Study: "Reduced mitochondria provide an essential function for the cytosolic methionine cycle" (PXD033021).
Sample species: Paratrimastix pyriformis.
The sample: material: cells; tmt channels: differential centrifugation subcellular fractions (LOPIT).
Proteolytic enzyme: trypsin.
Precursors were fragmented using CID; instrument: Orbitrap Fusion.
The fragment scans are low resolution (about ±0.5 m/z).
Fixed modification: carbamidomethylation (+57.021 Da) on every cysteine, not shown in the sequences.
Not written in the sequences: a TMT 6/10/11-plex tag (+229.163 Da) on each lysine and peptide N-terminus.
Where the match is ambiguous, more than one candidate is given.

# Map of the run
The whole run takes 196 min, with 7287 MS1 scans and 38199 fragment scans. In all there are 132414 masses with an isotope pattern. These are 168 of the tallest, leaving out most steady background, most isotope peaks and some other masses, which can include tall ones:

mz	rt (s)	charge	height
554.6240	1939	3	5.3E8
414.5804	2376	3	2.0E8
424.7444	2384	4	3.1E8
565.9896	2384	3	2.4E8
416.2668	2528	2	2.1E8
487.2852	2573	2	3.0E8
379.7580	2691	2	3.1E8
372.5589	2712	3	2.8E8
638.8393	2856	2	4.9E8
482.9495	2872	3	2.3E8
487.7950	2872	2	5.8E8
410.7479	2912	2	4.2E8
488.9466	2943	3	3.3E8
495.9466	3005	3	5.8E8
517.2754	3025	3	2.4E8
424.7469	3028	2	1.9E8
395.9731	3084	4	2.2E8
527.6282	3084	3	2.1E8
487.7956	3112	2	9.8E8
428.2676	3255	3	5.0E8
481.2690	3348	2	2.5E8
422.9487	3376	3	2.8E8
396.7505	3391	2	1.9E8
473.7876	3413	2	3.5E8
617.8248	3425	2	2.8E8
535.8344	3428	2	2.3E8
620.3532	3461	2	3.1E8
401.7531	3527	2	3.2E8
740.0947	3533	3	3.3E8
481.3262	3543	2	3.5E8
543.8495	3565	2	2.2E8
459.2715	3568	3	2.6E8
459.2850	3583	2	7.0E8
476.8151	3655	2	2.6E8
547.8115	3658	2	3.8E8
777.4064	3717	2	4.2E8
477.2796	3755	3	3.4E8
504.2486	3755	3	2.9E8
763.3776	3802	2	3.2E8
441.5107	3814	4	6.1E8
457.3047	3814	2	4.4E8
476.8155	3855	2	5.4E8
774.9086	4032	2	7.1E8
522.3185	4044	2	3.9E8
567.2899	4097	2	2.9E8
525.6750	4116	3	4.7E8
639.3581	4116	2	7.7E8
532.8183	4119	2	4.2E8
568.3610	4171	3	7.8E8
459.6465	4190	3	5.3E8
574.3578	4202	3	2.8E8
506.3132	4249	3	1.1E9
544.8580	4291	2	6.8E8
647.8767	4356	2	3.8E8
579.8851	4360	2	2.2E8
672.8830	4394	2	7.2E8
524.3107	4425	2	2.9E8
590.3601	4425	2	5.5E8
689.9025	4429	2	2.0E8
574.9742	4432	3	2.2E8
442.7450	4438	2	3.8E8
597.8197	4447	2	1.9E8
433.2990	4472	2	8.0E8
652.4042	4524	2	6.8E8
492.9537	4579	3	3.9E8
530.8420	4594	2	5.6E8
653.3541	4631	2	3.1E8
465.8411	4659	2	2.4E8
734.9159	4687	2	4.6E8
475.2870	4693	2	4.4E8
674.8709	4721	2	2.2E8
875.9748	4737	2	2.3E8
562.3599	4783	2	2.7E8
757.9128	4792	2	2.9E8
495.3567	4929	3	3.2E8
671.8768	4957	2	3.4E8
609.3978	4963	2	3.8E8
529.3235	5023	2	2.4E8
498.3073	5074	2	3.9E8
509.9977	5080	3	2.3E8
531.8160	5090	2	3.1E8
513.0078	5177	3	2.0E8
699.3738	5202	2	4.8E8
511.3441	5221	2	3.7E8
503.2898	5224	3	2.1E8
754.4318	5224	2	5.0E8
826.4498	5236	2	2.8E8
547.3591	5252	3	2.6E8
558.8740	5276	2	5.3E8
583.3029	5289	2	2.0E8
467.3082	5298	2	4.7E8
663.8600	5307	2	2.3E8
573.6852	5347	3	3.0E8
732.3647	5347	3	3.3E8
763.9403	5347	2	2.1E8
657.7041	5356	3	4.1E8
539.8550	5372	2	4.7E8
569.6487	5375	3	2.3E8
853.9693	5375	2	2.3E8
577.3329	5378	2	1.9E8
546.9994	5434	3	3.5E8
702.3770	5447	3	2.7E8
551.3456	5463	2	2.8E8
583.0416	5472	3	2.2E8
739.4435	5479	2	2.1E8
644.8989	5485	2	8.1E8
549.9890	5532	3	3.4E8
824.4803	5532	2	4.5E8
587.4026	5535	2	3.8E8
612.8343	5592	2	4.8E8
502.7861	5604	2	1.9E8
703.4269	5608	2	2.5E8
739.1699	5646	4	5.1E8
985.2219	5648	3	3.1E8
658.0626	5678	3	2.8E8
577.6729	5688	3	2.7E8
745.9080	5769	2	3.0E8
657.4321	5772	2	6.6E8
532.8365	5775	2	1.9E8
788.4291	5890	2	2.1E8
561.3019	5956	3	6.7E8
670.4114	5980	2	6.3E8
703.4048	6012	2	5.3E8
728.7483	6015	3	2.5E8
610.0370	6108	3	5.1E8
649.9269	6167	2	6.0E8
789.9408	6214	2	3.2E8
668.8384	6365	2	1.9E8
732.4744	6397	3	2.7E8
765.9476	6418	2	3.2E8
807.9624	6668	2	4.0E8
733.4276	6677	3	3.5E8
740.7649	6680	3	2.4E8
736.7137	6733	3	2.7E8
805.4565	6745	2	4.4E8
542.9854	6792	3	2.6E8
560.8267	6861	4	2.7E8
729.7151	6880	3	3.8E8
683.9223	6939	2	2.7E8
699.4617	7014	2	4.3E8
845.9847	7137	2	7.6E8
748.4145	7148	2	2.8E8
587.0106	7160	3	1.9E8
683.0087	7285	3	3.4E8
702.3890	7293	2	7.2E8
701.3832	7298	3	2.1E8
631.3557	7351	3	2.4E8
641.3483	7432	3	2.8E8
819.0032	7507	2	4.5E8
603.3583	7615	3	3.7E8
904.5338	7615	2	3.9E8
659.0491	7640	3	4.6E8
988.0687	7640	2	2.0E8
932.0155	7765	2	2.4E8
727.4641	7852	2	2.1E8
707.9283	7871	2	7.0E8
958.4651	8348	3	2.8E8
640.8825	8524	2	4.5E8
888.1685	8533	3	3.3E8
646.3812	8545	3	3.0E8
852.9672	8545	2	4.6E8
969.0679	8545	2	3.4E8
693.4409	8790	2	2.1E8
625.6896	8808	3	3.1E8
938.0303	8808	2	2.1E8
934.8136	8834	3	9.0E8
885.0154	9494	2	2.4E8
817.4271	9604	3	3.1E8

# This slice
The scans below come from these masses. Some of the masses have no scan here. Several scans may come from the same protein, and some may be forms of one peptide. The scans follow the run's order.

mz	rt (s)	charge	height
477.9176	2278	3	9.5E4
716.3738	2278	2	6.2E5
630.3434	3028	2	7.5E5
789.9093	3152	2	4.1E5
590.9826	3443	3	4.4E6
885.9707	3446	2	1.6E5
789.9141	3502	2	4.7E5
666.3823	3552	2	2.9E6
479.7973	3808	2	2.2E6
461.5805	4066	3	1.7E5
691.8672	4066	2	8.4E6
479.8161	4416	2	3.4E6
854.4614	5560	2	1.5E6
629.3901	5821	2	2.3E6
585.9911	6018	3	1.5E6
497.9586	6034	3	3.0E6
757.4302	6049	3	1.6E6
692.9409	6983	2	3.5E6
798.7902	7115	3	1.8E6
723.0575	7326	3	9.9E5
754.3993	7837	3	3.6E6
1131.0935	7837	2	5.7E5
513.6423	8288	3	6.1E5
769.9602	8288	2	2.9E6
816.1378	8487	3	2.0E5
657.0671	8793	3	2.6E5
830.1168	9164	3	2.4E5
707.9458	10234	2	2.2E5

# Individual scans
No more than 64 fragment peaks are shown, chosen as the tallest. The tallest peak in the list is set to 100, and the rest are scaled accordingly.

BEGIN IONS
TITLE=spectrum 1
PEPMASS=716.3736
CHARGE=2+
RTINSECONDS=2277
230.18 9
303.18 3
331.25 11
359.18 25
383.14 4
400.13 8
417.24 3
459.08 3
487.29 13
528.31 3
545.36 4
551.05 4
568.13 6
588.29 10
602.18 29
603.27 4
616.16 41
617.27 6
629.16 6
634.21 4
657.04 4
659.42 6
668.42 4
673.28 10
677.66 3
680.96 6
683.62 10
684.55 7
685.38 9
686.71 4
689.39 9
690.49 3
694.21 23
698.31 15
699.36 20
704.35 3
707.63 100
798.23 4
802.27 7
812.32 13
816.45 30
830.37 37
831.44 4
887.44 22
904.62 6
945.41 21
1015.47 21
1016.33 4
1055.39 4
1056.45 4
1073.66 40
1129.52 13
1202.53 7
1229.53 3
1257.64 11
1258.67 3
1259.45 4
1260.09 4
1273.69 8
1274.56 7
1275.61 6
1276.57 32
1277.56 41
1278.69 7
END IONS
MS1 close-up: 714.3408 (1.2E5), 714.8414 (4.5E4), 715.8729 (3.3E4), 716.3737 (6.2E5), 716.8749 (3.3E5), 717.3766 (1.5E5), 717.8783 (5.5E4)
Sequence: EQETLGQNQR - 99%
Ions assigned:
303.18  y2
417.24  y3
545.36  y4
602.18  y5
816.45  y7
945.41  y8
1073.66  y9
359.18  b1
487.29  b2
616.16  b3
830.37  b5
887.44  b6
1015.47  b7
1129.52  b8
1257.64  b9
400.13  y3-NH3
698.31  y6-NH3
1055.39  y9-H2O
699.36  b4-H2O
812.32  b5-H2O
331.25  a1
588.29  a3
689.39  a4
707.63  parent-H2O^2
603.27  y5 M+1
617.27  b3 M+1
831.44  b5 M+1
1016.33  b7 M+1
1258.67  b9 M+1

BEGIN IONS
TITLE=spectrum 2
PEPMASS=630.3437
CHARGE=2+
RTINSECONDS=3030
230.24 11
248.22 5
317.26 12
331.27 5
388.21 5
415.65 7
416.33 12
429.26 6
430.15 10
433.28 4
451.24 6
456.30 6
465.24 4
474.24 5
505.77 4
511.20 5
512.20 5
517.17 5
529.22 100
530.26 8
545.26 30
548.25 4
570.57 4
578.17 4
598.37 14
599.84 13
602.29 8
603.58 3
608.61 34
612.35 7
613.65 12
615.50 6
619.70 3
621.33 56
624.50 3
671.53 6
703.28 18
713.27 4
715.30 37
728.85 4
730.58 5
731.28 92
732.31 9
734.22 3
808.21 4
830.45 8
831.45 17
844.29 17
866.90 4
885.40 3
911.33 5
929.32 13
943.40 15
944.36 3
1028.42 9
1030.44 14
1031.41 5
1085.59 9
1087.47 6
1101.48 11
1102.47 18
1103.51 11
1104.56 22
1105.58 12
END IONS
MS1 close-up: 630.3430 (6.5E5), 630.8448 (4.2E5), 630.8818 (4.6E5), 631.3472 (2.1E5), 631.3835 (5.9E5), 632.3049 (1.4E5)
Sequence: SVEGEPTVGR - 99%
Ions assigned:
331.27  y3
529.22  y5
715.30  y7
844.29  y8
943.40  y9
317.26  b1
416.33  b2
545.26  b3
602.29  b4
731.28  b5
929.32  b7
1028.42  b8
1085.59  b9
511.20  y5-H2O
713.27  b5-H2O
911.33  b7-H2O
388.21  a2
517.17  a3
703.28  a5
621.33  parent-H2O^2
530.26  y5 M+1
732.31  b5 M+1
944.36  y9 M+1

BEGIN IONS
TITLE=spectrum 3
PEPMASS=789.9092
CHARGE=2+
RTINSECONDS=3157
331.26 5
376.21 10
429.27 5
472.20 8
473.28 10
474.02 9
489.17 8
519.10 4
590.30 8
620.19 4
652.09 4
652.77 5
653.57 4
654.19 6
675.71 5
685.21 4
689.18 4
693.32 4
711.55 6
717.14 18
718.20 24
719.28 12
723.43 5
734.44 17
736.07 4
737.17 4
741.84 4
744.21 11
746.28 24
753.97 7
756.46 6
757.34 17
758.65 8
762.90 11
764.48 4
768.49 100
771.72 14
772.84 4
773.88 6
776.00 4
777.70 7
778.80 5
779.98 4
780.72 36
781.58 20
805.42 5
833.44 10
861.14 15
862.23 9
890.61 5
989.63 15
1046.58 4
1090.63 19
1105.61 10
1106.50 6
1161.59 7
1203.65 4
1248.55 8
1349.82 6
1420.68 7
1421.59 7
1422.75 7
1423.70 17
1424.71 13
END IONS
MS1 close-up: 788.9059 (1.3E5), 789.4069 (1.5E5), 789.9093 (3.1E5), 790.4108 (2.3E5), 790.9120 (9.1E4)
Sequence: TSTTNVGVTPCGR - 99%
Ions assigned:
489.17  y4
590.30  y5
746.28  y7
1161.59  y11
1248.55  y12
331.26  b1
620.19  b4
734.44  b5
833.44  b6
890.61  b7
989.63  b8
1090.63  b9
472.20  y4-NH3
780.72  parent-H2O^2

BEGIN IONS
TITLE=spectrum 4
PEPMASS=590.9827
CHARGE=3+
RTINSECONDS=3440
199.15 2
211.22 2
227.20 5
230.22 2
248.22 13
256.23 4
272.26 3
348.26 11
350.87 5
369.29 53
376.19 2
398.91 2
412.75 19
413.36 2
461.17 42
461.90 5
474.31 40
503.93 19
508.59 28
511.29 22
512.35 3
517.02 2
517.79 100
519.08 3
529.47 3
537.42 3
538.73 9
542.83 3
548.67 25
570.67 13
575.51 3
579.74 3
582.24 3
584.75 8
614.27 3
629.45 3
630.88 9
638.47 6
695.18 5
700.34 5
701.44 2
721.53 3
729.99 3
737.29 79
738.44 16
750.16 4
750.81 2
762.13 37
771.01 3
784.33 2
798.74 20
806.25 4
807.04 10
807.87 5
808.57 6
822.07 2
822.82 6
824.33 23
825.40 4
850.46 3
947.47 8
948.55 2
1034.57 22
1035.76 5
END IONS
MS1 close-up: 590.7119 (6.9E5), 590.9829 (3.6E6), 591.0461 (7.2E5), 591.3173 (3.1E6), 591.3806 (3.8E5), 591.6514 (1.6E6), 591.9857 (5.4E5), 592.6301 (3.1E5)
Sequence: HAAADEPLPEPAAPR - 99%
Ions assigned:
272.26  y2
511.29  y5
256.23  y5^2
737.29  y7
369.29  y7^2
850.46  y8
947.47  y9
474.31  y9^2
538.73  y10^2
348.26  b5^2
824.33  b6
412.75  b6^2
461.17  b7^2
1034.57  b8
517.79  b8^2
630.88  b10^2
798.74  b14^2
512.35  y5 M+1
738.44  y7 M+1
825.40  b6 M+1
948.55  y9 M+1
1035.76  b8 M+1

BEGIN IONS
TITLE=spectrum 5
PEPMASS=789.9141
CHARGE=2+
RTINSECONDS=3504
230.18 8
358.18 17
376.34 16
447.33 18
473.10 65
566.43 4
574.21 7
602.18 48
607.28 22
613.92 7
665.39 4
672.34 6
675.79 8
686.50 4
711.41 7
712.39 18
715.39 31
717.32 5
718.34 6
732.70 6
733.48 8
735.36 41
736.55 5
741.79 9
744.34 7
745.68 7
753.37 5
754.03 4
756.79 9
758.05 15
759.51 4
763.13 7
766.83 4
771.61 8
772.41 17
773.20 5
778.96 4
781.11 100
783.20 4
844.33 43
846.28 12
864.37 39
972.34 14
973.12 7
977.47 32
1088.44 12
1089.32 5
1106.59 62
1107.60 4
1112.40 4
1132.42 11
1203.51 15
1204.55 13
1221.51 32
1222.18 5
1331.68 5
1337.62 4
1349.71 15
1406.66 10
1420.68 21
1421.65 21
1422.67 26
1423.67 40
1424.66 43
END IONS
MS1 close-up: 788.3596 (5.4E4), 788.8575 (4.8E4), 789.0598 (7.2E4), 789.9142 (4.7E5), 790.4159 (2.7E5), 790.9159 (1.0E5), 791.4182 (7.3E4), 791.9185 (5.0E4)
Sequence: QDEIEQCAK - 99%
Ions assigned:
376.34  y1
447.33  y2
607.28  y3
735.36  y4
864.37  y5
977.47  y6
1106.59  y7
1221.51  y8
358.18  b1
473.10  b2
602.18  b3
715.39  b4
844.33  b5
972.34  b6
1132.42  b7
1203.51  b8
717.32  y4-H2O
718.34  y4-NH3
1088.44  y7-H2O
574.21  a3
781.11  parent-H2O^2
736.55  y4 M+1
1089.32  y7-H2O M+1
1107.60  y7 M+1

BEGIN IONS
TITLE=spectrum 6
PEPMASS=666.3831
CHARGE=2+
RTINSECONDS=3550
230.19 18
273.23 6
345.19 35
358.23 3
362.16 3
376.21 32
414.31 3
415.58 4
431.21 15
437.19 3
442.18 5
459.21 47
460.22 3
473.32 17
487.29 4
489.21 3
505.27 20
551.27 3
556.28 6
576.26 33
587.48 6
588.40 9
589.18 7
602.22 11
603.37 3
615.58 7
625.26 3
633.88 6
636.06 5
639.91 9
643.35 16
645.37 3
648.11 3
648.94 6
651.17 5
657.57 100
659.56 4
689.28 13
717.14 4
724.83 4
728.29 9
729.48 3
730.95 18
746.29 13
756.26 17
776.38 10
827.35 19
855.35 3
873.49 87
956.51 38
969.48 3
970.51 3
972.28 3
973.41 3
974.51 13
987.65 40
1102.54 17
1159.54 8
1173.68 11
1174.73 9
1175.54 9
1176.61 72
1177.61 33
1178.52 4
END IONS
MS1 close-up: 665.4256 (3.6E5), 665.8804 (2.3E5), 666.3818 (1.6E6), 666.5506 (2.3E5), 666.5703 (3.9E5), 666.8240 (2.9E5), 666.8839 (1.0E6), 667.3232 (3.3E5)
Sequence: DNPSLAEK - 99%
Ions assigned:
376.21  y1
505.27  y2
576.26  y3
689.28  y4
776.38  y5
873.49  y6
437.19  y6^2
987.65  y7
345.19  b1
459.21  b2
556.28  b3
643.35  b4
756.26  b5
827.35  b6
956.51  b7
358.23  y1-H2O
487.29  y2-H2O
969.48  y7-H2O
970.51  y7-NH3
442.18  b2-NH3
625.26  b4-H2O
431.21  a2
657.57  parent-H2O^2
460.22  b2 M+1

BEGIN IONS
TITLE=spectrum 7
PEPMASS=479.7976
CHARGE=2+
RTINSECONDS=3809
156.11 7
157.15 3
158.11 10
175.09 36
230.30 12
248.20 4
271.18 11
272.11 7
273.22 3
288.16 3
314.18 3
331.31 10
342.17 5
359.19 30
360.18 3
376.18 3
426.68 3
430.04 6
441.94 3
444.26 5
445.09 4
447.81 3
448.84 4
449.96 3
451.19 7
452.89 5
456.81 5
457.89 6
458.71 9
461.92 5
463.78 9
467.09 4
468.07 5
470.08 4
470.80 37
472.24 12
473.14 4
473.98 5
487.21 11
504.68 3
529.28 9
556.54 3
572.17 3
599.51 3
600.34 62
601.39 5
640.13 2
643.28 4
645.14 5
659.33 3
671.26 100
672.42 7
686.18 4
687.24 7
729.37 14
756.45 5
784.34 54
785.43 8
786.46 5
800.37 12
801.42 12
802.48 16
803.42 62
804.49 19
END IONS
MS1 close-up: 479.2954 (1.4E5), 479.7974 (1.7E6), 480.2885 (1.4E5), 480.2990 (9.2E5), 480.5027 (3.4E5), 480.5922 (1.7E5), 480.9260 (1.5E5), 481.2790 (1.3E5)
Sequence: ELGAALR - 95%
Ions assigned:
175.09  y1
288.16  y2
487.21  y5
600.34  y6
472.24  b2
529.28  b3
671.26  b5
784.34  b6
158.11  y1-NH3
271.18  y2-NH3
342.17  y3-NH3
331.31  a1
444.26  a2
756.45  a6
359.19  b1 or y3
470.80  parent-H2O^2
473.14  b2 M+1
601.39  y6 M+1
672.42  b5 M+1
785.43  b6 M+1

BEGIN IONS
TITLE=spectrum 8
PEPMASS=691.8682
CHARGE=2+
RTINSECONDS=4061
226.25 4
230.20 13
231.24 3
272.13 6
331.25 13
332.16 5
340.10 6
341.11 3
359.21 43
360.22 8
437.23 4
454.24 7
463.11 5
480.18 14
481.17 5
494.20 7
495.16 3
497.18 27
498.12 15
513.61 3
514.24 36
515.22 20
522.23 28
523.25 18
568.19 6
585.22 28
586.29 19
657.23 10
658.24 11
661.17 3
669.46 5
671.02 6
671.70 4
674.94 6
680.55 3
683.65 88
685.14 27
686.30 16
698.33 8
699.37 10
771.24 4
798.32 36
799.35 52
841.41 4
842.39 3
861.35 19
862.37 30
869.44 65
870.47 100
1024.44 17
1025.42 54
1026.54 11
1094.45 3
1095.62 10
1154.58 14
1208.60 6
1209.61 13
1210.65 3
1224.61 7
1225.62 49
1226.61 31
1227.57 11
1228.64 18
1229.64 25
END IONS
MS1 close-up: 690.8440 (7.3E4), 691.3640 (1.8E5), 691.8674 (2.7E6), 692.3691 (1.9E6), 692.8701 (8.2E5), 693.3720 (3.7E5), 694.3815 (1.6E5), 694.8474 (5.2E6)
Sequence: EYYLAPQNR - 99%
Ions assigned:
514.24  y4
585.22  y5
698.33  y6
861.35  y7
1024.44  y8
359.21  b1
522.23  b2
685.14  b3
798.32  b4
869.44  b5
1094.45  b7
1208.60  b8
272.13  y2-NH3
497.18  y4-NH3
568.19  y5-NH3
331.25  a1
494.20  a2
657.23  a3
841.41  a5
683.65  parent-NH3^2
360.22  b1 M+1

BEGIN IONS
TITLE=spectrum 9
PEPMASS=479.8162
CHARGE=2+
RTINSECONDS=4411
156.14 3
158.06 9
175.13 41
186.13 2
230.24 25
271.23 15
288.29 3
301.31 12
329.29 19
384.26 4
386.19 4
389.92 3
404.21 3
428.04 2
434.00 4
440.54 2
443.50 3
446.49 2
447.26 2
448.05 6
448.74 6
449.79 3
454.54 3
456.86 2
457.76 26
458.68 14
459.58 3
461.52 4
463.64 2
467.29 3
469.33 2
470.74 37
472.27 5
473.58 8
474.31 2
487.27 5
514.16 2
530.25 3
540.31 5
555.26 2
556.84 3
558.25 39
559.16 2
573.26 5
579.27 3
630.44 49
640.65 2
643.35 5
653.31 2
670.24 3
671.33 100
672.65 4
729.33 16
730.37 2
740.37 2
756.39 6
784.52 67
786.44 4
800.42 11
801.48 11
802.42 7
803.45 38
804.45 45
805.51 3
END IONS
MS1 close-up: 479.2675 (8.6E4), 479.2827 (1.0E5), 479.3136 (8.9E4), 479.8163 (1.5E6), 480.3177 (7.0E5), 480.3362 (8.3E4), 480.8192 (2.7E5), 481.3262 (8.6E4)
Sequence: VGTALLR - 99%
Ions assigned:
175.13  y1
288.29  y2
472.27  y4
630.44  y6
329.29  b1
386.19  b2
487.27  b3
558.25  b4
671.33  b5
784.52  b6
158.06  y1-NH3
271.23  y2-NH3
384.26  y3-NH3
555.26  y5-H2O
469.33  b3-H2O
540.31  b4-H2O
653.31  b5-H2O
301.31  a1
470.74  parent-H2O^2
559.16  b4 M+1

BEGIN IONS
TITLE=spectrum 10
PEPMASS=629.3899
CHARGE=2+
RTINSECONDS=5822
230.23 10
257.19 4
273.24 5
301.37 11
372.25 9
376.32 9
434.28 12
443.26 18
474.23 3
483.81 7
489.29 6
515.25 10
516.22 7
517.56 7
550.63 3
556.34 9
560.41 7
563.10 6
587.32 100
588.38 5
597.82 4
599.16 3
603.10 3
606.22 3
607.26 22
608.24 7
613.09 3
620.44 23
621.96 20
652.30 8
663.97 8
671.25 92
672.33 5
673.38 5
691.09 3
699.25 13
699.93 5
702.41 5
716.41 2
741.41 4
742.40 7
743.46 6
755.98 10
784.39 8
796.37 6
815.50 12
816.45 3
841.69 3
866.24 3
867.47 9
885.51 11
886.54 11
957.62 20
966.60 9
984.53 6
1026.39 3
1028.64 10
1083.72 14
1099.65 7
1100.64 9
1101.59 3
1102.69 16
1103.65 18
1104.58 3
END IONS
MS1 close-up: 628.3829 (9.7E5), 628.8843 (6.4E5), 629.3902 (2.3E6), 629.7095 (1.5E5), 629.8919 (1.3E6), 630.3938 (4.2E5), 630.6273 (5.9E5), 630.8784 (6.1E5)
Sequence: AAALDLTVVR - 99%
Ions assigned:
474.23  y4
587.32  y5
702.41  y6
815.50  y7
886.54  y8
957.62  y9
301.37  b1
372.25  b2
443.26  b3
556.34  b4
671.25  b5
784.39  b6
885.51  b7
984.53  b8
1083.72  b9
257.19  y2-NH3
867.47  b7-H2O
966.60  b8-H2O
273.24  a1
620.44  parent-H2O^2
588.38  y5 M+1
672.33  b5 M+1
816.45  y7 M+1

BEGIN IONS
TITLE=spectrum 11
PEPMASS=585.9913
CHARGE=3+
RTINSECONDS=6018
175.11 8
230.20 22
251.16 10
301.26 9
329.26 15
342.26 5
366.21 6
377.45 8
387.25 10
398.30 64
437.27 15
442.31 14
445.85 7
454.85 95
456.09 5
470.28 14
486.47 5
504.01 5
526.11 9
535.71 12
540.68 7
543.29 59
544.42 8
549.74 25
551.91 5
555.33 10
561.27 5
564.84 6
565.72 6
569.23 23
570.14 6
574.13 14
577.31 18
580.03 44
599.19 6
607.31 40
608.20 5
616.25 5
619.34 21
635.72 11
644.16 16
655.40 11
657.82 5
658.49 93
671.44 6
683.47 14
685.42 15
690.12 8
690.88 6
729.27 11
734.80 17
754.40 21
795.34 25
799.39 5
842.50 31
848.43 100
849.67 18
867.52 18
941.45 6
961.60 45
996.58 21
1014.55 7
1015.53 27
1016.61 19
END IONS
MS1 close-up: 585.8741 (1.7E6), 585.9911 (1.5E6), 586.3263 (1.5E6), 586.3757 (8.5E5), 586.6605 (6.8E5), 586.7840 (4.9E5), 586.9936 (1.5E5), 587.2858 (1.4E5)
Sequence: FLEGGDLHDGVVLR - 99%
Ions assigned:
175.11  y1
387.25  y3
486.47  y4
543.29  y5
658.49  y6
795.34  y7
398.30  y7^2
454.85  y8^2
569.23  y11^2
619.34  b3
848.43  b6
961.60  b7
549.74  b8^2
607.31  b9^2
635.72  b10^2
685.42  b11^2
734.80  b12^2
445.85  y8-H2O^2
580.03  parent-H2O^3
544.42  y5 M+1

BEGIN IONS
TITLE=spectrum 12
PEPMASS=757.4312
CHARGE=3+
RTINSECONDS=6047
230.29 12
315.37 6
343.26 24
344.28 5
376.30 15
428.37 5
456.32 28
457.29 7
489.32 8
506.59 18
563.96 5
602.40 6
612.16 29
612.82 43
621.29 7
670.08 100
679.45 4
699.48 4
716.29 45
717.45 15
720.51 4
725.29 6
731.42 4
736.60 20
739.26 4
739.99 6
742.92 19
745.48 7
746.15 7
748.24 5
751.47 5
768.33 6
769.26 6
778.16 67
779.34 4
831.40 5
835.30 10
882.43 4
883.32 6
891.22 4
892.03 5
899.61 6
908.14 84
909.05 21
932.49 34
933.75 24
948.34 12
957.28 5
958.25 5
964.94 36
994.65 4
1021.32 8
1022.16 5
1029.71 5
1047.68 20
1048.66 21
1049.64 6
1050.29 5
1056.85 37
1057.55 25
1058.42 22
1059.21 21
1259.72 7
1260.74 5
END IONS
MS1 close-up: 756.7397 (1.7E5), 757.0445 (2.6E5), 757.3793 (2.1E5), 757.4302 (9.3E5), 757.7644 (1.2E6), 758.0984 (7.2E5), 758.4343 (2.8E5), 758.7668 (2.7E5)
Sequence: LLPGSGTRPDDTDNLLK - 99%
Ions assigned:
376.30  y1
489.32  y2
602.40  y3
716.29  y4
932.49  y6
1047.68  y7
1259.72  y9
908.14  y15^2
964.94  y16^2
343.26  b1
456.32  b2
612.82  b10^2
670.08  b11^2
720.51  b12^2
778.16  b13^2
835.30  b14^2
948.34  b16^2
621.29  y9-H2O^2
679.45  b5-H2O
882.43  b15-H2O^2
428.37  a2
506.59  b8^2 or y11^3
457.29  b2 M+1
717.45  y4 M+1
1260.74  y9 M+1

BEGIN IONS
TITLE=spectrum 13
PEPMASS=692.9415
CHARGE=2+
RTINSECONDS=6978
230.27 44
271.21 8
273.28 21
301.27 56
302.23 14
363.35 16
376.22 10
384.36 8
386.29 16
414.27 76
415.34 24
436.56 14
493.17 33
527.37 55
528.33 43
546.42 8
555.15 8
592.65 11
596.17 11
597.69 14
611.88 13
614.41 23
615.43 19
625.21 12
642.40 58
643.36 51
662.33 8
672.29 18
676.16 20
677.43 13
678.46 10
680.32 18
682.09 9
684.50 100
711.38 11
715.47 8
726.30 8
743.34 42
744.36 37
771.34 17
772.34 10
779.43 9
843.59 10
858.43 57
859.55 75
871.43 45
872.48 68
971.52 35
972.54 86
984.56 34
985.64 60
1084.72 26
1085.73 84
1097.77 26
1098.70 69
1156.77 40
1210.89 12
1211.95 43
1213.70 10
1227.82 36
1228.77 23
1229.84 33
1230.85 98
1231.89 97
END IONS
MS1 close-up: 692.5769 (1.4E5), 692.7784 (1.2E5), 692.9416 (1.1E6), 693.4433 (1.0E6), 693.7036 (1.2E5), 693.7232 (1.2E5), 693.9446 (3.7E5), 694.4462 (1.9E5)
Sequence: ALLSEQLLIR - 99%
Ions assigned:
642.40  y5
771.34  y6
858.43  y7
971.52  y8
1084.72  y9
301.27  b1
414.27  b2
527.37  b3
614.41  b4
743.34  b5
871.43  b6
984.56  b7
1097.77  b8
271.21  y2-NH3
726.30  b5-NH3
273.28  a1
386.29  a2
715.47  a5
415.34  b2 M+1
772.34  y6 M+1

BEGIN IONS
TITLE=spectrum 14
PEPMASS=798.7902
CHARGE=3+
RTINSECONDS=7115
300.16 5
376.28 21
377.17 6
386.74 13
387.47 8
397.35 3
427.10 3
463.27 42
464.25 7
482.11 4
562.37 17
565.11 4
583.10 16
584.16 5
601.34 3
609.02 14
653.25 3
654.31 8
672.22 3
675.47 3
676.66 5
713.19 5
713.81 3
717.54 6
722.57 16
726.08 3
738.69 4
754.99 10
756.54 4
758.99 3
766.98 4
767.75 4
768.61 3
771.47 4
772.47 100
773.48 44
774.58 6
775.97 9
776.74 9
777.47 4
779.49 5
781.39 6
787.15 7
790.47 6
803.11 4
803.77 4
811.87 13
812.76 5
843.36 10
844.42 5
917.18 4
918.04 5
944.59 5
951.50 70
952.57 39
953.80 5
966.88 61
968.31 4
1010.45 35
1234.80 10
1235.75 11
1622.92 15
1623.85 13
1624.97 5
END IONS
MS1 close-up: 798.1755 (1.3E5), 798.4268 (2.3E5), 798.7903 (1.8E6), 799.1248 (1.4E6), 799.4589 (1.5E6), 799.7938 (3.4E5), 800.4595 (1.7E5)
Sequence: LGPEEPVPSVSETAPLVSK - 99%
Ions assigned:
376.28  y1
463.27  y2
562.37  y3
675.47  y4
772.47  y5
386.74  y5^2
843.36  y6
944.59  y7
722.57  y12^2
951.50  b7
1234.80  b10
726.08  b12^2
776.74  b13^2
811.87  b14^2
917.18  b16^2
966.88  b17^2
1010.45  b18^2
609.02  b10-H2O^2
1622.92  y14-NH3 or b14
377.17  y1 M+1
464.25  y2 M+1
773.48  y5 M+1
844.42  y6 M+1
952.57  b7 M+1

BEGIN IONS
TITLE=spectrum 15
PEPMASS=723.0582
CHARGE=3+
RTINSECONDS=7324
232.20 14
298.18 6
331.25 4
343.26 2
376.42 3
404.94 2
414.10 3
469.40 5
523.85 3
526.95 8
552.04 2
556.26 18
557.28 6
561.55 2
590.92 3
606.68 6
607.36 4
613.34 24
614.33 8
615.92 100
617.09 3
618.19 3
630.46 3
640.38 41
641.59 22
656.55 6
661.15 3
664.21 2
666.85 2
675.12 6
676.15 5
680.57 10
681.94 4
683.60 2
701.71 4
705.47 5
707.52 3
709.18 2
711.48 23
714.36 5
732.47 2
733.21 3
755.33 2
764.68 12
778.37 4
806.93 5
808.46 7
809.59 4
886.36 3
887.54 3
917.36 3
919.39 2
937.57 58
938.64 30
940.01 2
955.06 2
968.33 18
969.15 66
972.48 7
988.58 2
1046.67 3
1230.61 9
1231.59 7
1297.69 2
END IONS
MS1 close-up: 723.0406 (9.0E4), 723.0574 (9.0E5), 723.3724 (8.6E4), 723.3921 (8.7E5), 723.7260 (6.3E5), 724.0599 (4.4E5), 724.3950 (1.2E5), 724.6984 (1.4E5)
Sequence: IALLPAEPSCCLGPQVGR - 99%
Ions assigned:
232.20  y2
331.25  y3
556.26  y5
613.34  y6
886.36  y8
523.85  y9^2
1230.61  y11
615.92  y11^2
680.57  y12^2
764.68  y14^2
343.26  b1
640.38  b4
808.46  b6
937.57  b7
561.55  b9^2
968.33  b16^2
557.28  y5 M+1
614.33  y6 M+1
809.59  b6 M+1
938.64  b7 M+1
1231.59  y11 M+1

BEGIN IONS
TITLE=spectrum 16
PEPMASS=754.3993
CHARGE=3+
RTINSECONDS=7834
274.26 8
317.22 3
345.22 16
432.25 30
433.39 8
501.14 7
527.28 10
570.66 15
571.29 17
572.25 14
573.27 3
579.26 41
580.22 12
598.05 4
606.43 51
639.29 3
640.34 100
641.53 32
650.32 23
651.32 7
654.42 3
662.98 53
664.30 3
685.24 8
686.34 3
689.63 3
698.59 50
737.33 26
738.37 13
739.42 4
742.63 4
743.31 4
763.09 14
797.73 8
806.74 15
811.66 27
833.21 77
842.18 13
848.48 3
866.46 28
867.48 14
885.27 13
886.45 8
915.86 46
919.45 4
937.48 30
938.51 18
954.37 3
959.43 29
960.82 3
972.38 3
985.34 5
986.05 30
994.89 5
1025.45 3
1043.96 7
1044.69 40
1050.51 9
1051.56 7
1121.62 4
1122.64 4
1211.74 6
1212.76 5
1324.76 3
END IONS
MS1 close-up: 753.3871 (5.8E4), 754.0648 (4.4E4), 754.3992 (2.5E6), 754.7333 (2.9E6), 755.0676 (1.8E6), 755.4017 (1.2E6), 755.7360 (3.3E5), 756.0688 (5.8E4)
Sequence: SPLLPCNEALAESAFSAVR - 99%
Ions assigned:
274.26  y2
345.22  y3
432.25  y4
579.26  y5
650.32  y6
737.33  y7
866.46  y8
937.48  y9
1050.51  y10
1121.62  y11
811.66  y15^2
317.22  b1
527.28  b3
640.34  b4
1211.74  b9
606.43  b9^2
1324.76  b10
662.98  b10^2
698.59  b11^2
806.74  b13^2
842.18  b14^2
915.86  b15^2
959.43  b16^2
1043.96  b18^2
848.48  y8-H2O
919.45  y9-H2O
833.21  b14-H2O^2
763.09  b12^2 or y14^2
433.39  y4 M+1
580.22  y5 M+1
641.53  b4 M+1
651.32  y6 M+1
738.37  y7 M+1
867.48  y8 M+1
938.51  y9 M+1
1051.56  y10 M+1
1212.76  b9 M+1

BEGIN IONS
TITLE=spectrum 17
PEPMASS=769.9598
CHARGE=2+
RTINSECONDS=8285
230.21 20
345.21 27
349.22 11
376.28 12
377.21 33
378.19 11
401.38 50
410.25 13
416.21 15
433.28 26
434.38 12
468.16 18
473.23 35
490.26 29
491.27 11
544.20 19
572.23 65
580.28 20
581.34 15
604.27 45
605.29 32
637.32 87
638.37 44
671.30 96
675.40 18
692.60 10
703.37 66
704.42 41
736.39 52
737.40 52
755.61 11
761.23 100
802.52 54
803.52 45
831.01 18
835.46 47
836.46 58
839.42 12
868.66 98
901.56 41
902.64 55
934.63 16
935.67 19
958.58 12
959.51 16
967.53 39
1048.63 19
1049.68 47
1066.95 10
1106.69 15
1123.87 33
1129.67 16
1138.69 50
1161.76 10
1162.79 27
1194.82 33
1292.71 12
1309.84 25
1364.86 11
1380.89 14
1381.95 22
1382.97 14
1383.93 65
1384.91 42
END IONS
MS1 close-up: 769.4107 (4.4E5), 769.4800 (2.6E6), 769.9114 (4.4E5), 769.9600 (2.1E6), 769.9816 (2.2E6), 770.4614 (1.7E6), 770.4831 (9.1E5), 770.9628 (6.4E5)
Sequence: DAGVVPALADLIR - 99%
Ions assigned:
401.38  y3
868.66  y8
967.53  y9
1123.87  y11
1194.82  y12
345.21  b1
416.21  b2
473.23  b3
572.23  b4
671.30  b5
839.42  b7
1138.69  b10
1364.86  b12
1048.63  y10-H2O
1106.69  y11-NH3
934.63  b8-H2O
544.20  a4
761.23  parent-H2O^2

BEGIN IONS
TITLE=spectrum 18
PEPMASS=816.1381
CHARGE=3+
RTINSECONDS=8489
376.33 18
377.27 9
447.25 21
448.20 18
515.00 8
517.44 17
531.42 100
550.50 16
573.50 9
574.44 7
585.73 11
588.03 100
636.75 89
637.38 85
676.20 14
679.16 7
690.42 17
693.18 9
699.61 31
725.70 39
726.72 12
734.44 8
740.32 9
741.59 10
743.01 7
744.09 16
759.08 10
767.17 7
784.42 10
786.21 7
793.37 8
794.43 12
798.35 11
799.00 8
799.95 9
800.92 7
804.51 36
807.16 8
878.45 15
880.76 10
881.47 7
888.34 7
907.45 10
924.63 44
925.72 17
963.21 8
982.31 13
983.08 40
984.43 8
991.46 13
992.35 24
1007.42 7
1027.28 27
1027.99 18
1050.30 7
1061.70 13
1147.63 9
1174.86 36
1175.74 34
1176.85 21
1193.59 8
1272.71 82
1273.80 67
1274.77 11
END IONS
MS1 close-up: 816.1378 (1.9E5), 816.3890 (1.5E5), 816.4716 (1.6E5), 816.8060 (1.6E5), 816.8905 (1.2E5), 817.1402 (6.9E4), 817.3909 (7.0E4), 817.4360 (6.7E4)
Sequence: QLLGVALHLPPAGACAALAAFR - 90%
Ions assigned:
1007.42  y10
1272.71  y13
924.63  b7
1061.70  b8
531.42  b8^2
1174.86  b9
784.42  b14^2
992.35  b18^2
1027.99  b19^2
376.33  y3-NH3
447.25  y4-NH3
676.20  b11-H2O^2
588.03  b9^2 or y12^2
636.75  y13^2 or b10^2
925.72  b7 M+1
1273.80  y13 M+1

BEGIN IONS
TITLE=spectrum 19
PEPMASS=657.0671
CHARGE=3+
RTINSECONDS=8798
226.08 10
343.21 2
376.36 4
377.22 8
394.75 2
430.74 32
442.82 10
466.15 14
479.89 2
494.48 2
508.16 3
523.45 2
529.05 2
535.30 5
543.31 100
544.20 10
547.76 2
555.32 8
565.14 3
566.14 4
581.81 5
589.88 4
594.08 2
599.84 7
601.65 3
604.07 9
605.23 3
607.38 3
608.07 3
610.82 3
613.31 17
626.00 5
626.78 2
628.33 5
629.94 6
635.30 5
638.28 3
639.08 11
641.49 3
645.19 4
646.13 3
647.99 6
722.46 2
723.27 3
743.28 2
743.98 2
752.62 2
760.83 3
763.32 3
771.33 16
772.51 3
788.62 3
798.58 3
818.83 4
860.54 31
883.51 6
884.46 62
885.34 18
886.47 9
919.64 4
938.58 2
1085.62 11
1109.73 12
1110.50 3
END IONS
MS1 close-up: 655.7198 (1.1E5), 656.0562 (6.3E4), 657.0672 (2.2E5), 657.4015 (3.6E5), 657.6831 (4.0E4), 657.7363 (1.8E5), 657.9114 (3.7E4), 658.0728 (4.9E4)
Sequence: LAPFLLPQPPSLPPPR - 90%
Ions assigned:
466.15  y4
763.32  y7
860.54  y8
430.74  y8^2
1085.62  y10
543.31  y10^2
599.84  y11^2
343.21  b1
771.33  b5
884.46  b6
442.82  b6^2
1109.73  b8
555.32  b8^2
604.07  b9^2
772.51  b5 M+1
885.34  b6 M+1

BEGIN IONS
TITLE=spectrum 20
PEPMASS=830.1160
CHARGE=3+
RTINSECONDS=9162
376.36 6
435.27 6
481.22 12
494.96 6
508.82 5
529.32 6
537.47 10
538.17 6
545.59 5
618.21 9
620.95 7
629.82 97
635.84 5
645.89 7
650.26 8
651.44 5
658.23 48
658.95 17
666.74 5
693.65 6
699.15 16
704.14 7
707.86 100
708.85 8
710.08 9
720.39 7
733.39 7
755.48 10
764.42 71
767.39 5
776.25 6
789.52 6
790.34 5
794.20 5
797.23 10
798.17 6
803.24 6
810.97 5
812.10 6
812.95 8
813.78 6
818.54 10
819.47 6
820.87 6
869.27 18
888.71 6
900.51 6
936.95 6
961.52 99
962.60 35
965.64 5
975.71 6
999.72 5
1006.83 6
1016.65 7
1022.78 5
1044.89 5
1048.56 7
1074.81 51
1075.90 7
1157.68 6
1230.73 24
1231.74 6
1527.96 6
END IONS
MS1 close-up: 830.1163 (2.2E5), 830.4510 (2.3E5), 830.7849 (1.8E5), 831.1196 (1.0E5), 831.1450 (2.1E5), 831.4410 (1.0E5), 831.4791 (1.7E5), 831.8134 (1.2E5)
Sequence: SPANQAAFGNAGVIPFVCAVLR - 90%
Ions assigned:
618.21  y5
961.52  y8
481.22  y8^2
1074.81  y9
1230.73  y11
869.27  b7
1016.65  b8
537.47  b9^2
629.82  b11^2
658.23  b12^2
707.86  b13^2
1527.96  b14
764.42  b14^2
812.95  b15^2
1157.68  b21^2
620.95  b11-H2O^2
699.15  b13-H2O^2
755.48  b14-H2O^2
962.60  y8 M+1
1075.90  y9 M+1
1231.74  y11 M+1

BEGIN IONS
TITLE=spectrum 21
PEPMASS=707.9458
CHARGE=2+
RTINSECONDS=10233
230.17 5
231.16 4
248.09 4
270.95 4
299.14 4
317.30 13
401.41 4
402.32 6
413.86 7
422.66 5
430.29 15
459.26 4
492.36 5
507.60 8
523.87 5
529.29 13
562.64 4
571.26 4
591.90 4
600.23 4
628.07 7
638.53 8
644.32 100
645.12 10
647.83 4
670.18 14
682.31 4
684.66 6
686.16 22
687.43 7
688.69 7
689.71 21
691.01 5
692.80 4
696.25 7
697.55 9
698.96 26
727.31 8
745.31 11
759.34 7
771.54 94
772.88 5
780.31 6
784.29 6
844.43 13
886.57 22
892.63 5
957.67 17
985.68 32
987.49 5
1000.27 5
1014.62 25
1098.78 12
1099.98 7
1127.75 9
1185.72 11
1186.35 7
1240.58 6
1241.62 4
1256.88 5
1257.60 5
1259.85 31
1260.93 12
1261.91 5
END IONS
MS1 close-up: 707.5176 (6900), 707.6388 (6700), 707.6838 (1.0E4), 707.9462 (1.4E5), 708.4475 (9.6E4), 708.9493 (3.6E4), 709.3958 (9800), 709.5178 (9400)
Sequence: SIVDTVLGLLR - 99%
Ions assigned:
401.41  y3
771.54  y7
886.57  y8
985.68  y9
1098.78  y10
317.30  b1
430.29  b2
529.29  b3
644.32  b4
745.31  b5
844.43  b6
957.67  b7
1014.62  b8
1127.75  b9
727.31  b5-H2O
402.32  a2
698.96  parent-H2O^2
645.12  b4 M+1
1099.98  y10 M+1

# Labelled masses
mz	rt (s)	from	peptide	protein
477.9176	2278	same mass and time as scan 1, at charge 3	EQETLGQNQR	Nucleolar complex-associated protein 3 (A0ABQ8UT17)
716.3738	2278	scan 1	EQETLGQNQR	Nucleolar complex-associated protein 3 (A0ABQ8UT17)
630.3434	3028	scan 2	SVEGEPTVGR	Uncharacterized protein (A0ABQ8UQL2)
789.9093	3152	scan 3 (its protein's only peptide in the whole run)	TSTTNVGVTPCGR	Uncharacterized protein (A0ABQ8U414) (rests on one peptide)
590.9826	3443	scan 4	HAAADEPLPEPAAPR	Nucleolar complex-associated protein 3 (A0ABQ8UT17)
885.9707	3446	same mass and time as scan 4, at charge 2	HAAADEPLPEPAAPR	Nucleolar complex-associated protein 3 (A0ABQ8UT17)
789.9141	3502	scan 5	QDEIEQCAK	FAD-dependent oxidoreductase (A0ABQ8UCC9)
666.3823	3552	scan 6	DNPSLAEK	Importin subunit alpha (A0ABQ8UMY3)
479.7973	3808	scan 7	ELGAALR	Importin subunit alpha (A0ABQ8UMY3)
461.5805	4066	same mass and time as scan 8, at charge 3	EYYLAPQNR	DUF1648 domain-containing protein (A0ABQ8UJ57)
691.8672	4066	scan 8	EYYLAPQNR	DUF1648 domain-containing protein (A0ABQ8UJ57)
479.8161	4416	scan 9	VGTALLR	Nucleolar complex-associated protein 3 (A0ABQ8UT17)
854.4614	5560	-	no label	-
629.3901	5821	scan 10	AAALDLTVVR	Nucleolar complex-associated protein 3 (A0ABQ8UT17)
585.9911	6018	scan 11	FLEGGDLHDGVVLR	FAD-dependent oxidoreductase (A0ABQ8UCC9)
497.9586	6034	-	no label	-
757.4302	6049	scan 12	LLPGSGTRPDDTDNLLK	DUF1648 domain-containing protein (A0ABQ8UJ57)
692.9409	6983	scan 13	ALLSEQLLIR	Nucleolar complex-associated protein 3 (A0ABQ8UT17)
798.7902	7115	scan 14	LGPEEPVPSVSETAPLVSK	Transporter (A0ABQ8U837)
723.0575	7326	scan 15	IALLPAEPSCCLGPQVGR	Transporter (A0ABQ8U837)
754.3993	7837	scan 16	SPLLPCNEALAESAFSAVR	Importin subunit alpha (A0ABQ8UMY3)
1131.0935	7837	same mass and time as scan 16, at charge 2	SPLLPCNEALAESAFSAVR	Importin subunit alpha (A0ABQ8UMY3)
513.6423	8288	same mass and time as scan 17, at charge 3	DAGVVPALADLIR	Importin subunit alpha (A0ABQ8UMY3)
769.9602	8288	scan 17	DAGVVPALADLIR	Importin subunit alpha (A0ABQ8UMY3)
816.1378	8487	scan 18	QLLGVALHLPPAGACAALAAFR	Nucleolar complex-associated protein 3 (A0ABQ8UT17)
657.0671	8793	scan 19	LAPFLLPQPPSLPPPR	Uncharacterized protein (A0ABQ8UQL2)
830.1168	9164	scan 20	SPANQAAFGNAGVIPFVCAVLR	Importin subunit alpha (A0ABQ8UMY3)
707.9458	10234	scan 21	SIVDTVLGLLR	Importin subunit alpha (A0ABQ8UMY3)

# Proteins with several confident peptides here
- Scans 1, 4, 9, 10, 13 and 18: 6 peptides of Nucleolar complex-associated protein 3 (PAPYR_877, A0ABQ8UT17). These scans cover residues 292-298, 344-353, 473-482, 505-526, 636-650 and 692-701 of its 791 residues.
- Scans 2 and 19: 2 peptides of Uncharacterized protein (PAPYR_4382, A0ABQ8UQL2). These scans cover residues 253-268 and 492-501 of its 717 residues.
- Scans 5 and 11: 2 peptides of FAD-dependent oxidoreductase (PAPYR_9498, A0ABQ8UCC9). These scans cover residues 67-80 and 346-354 of its 386 residues.
- Scans 6, 7, 16, 17, 20 and 21: 6 peptides of Importin subunit alpha (PAPYR_3162, A0ABQ8UMY3). These scans cover residues 67-85, 117-124, 324-336, 349-355, 361-382 and 417-427 of its 513 residues.
- Scans 8 and 12: 2 peptides of DUF1648 domain-containing protein (PAPYR_4800, A0ABQ8UJ57). These scans cover residues 89-97 and 170-186 of its 188 residues.
- Scans 14 and 15: 2 peptides of Transporter (PAPYR_9565, A0ABQ8U837). These scans cover residues 202-220 and 862-879 of its 1211 residues.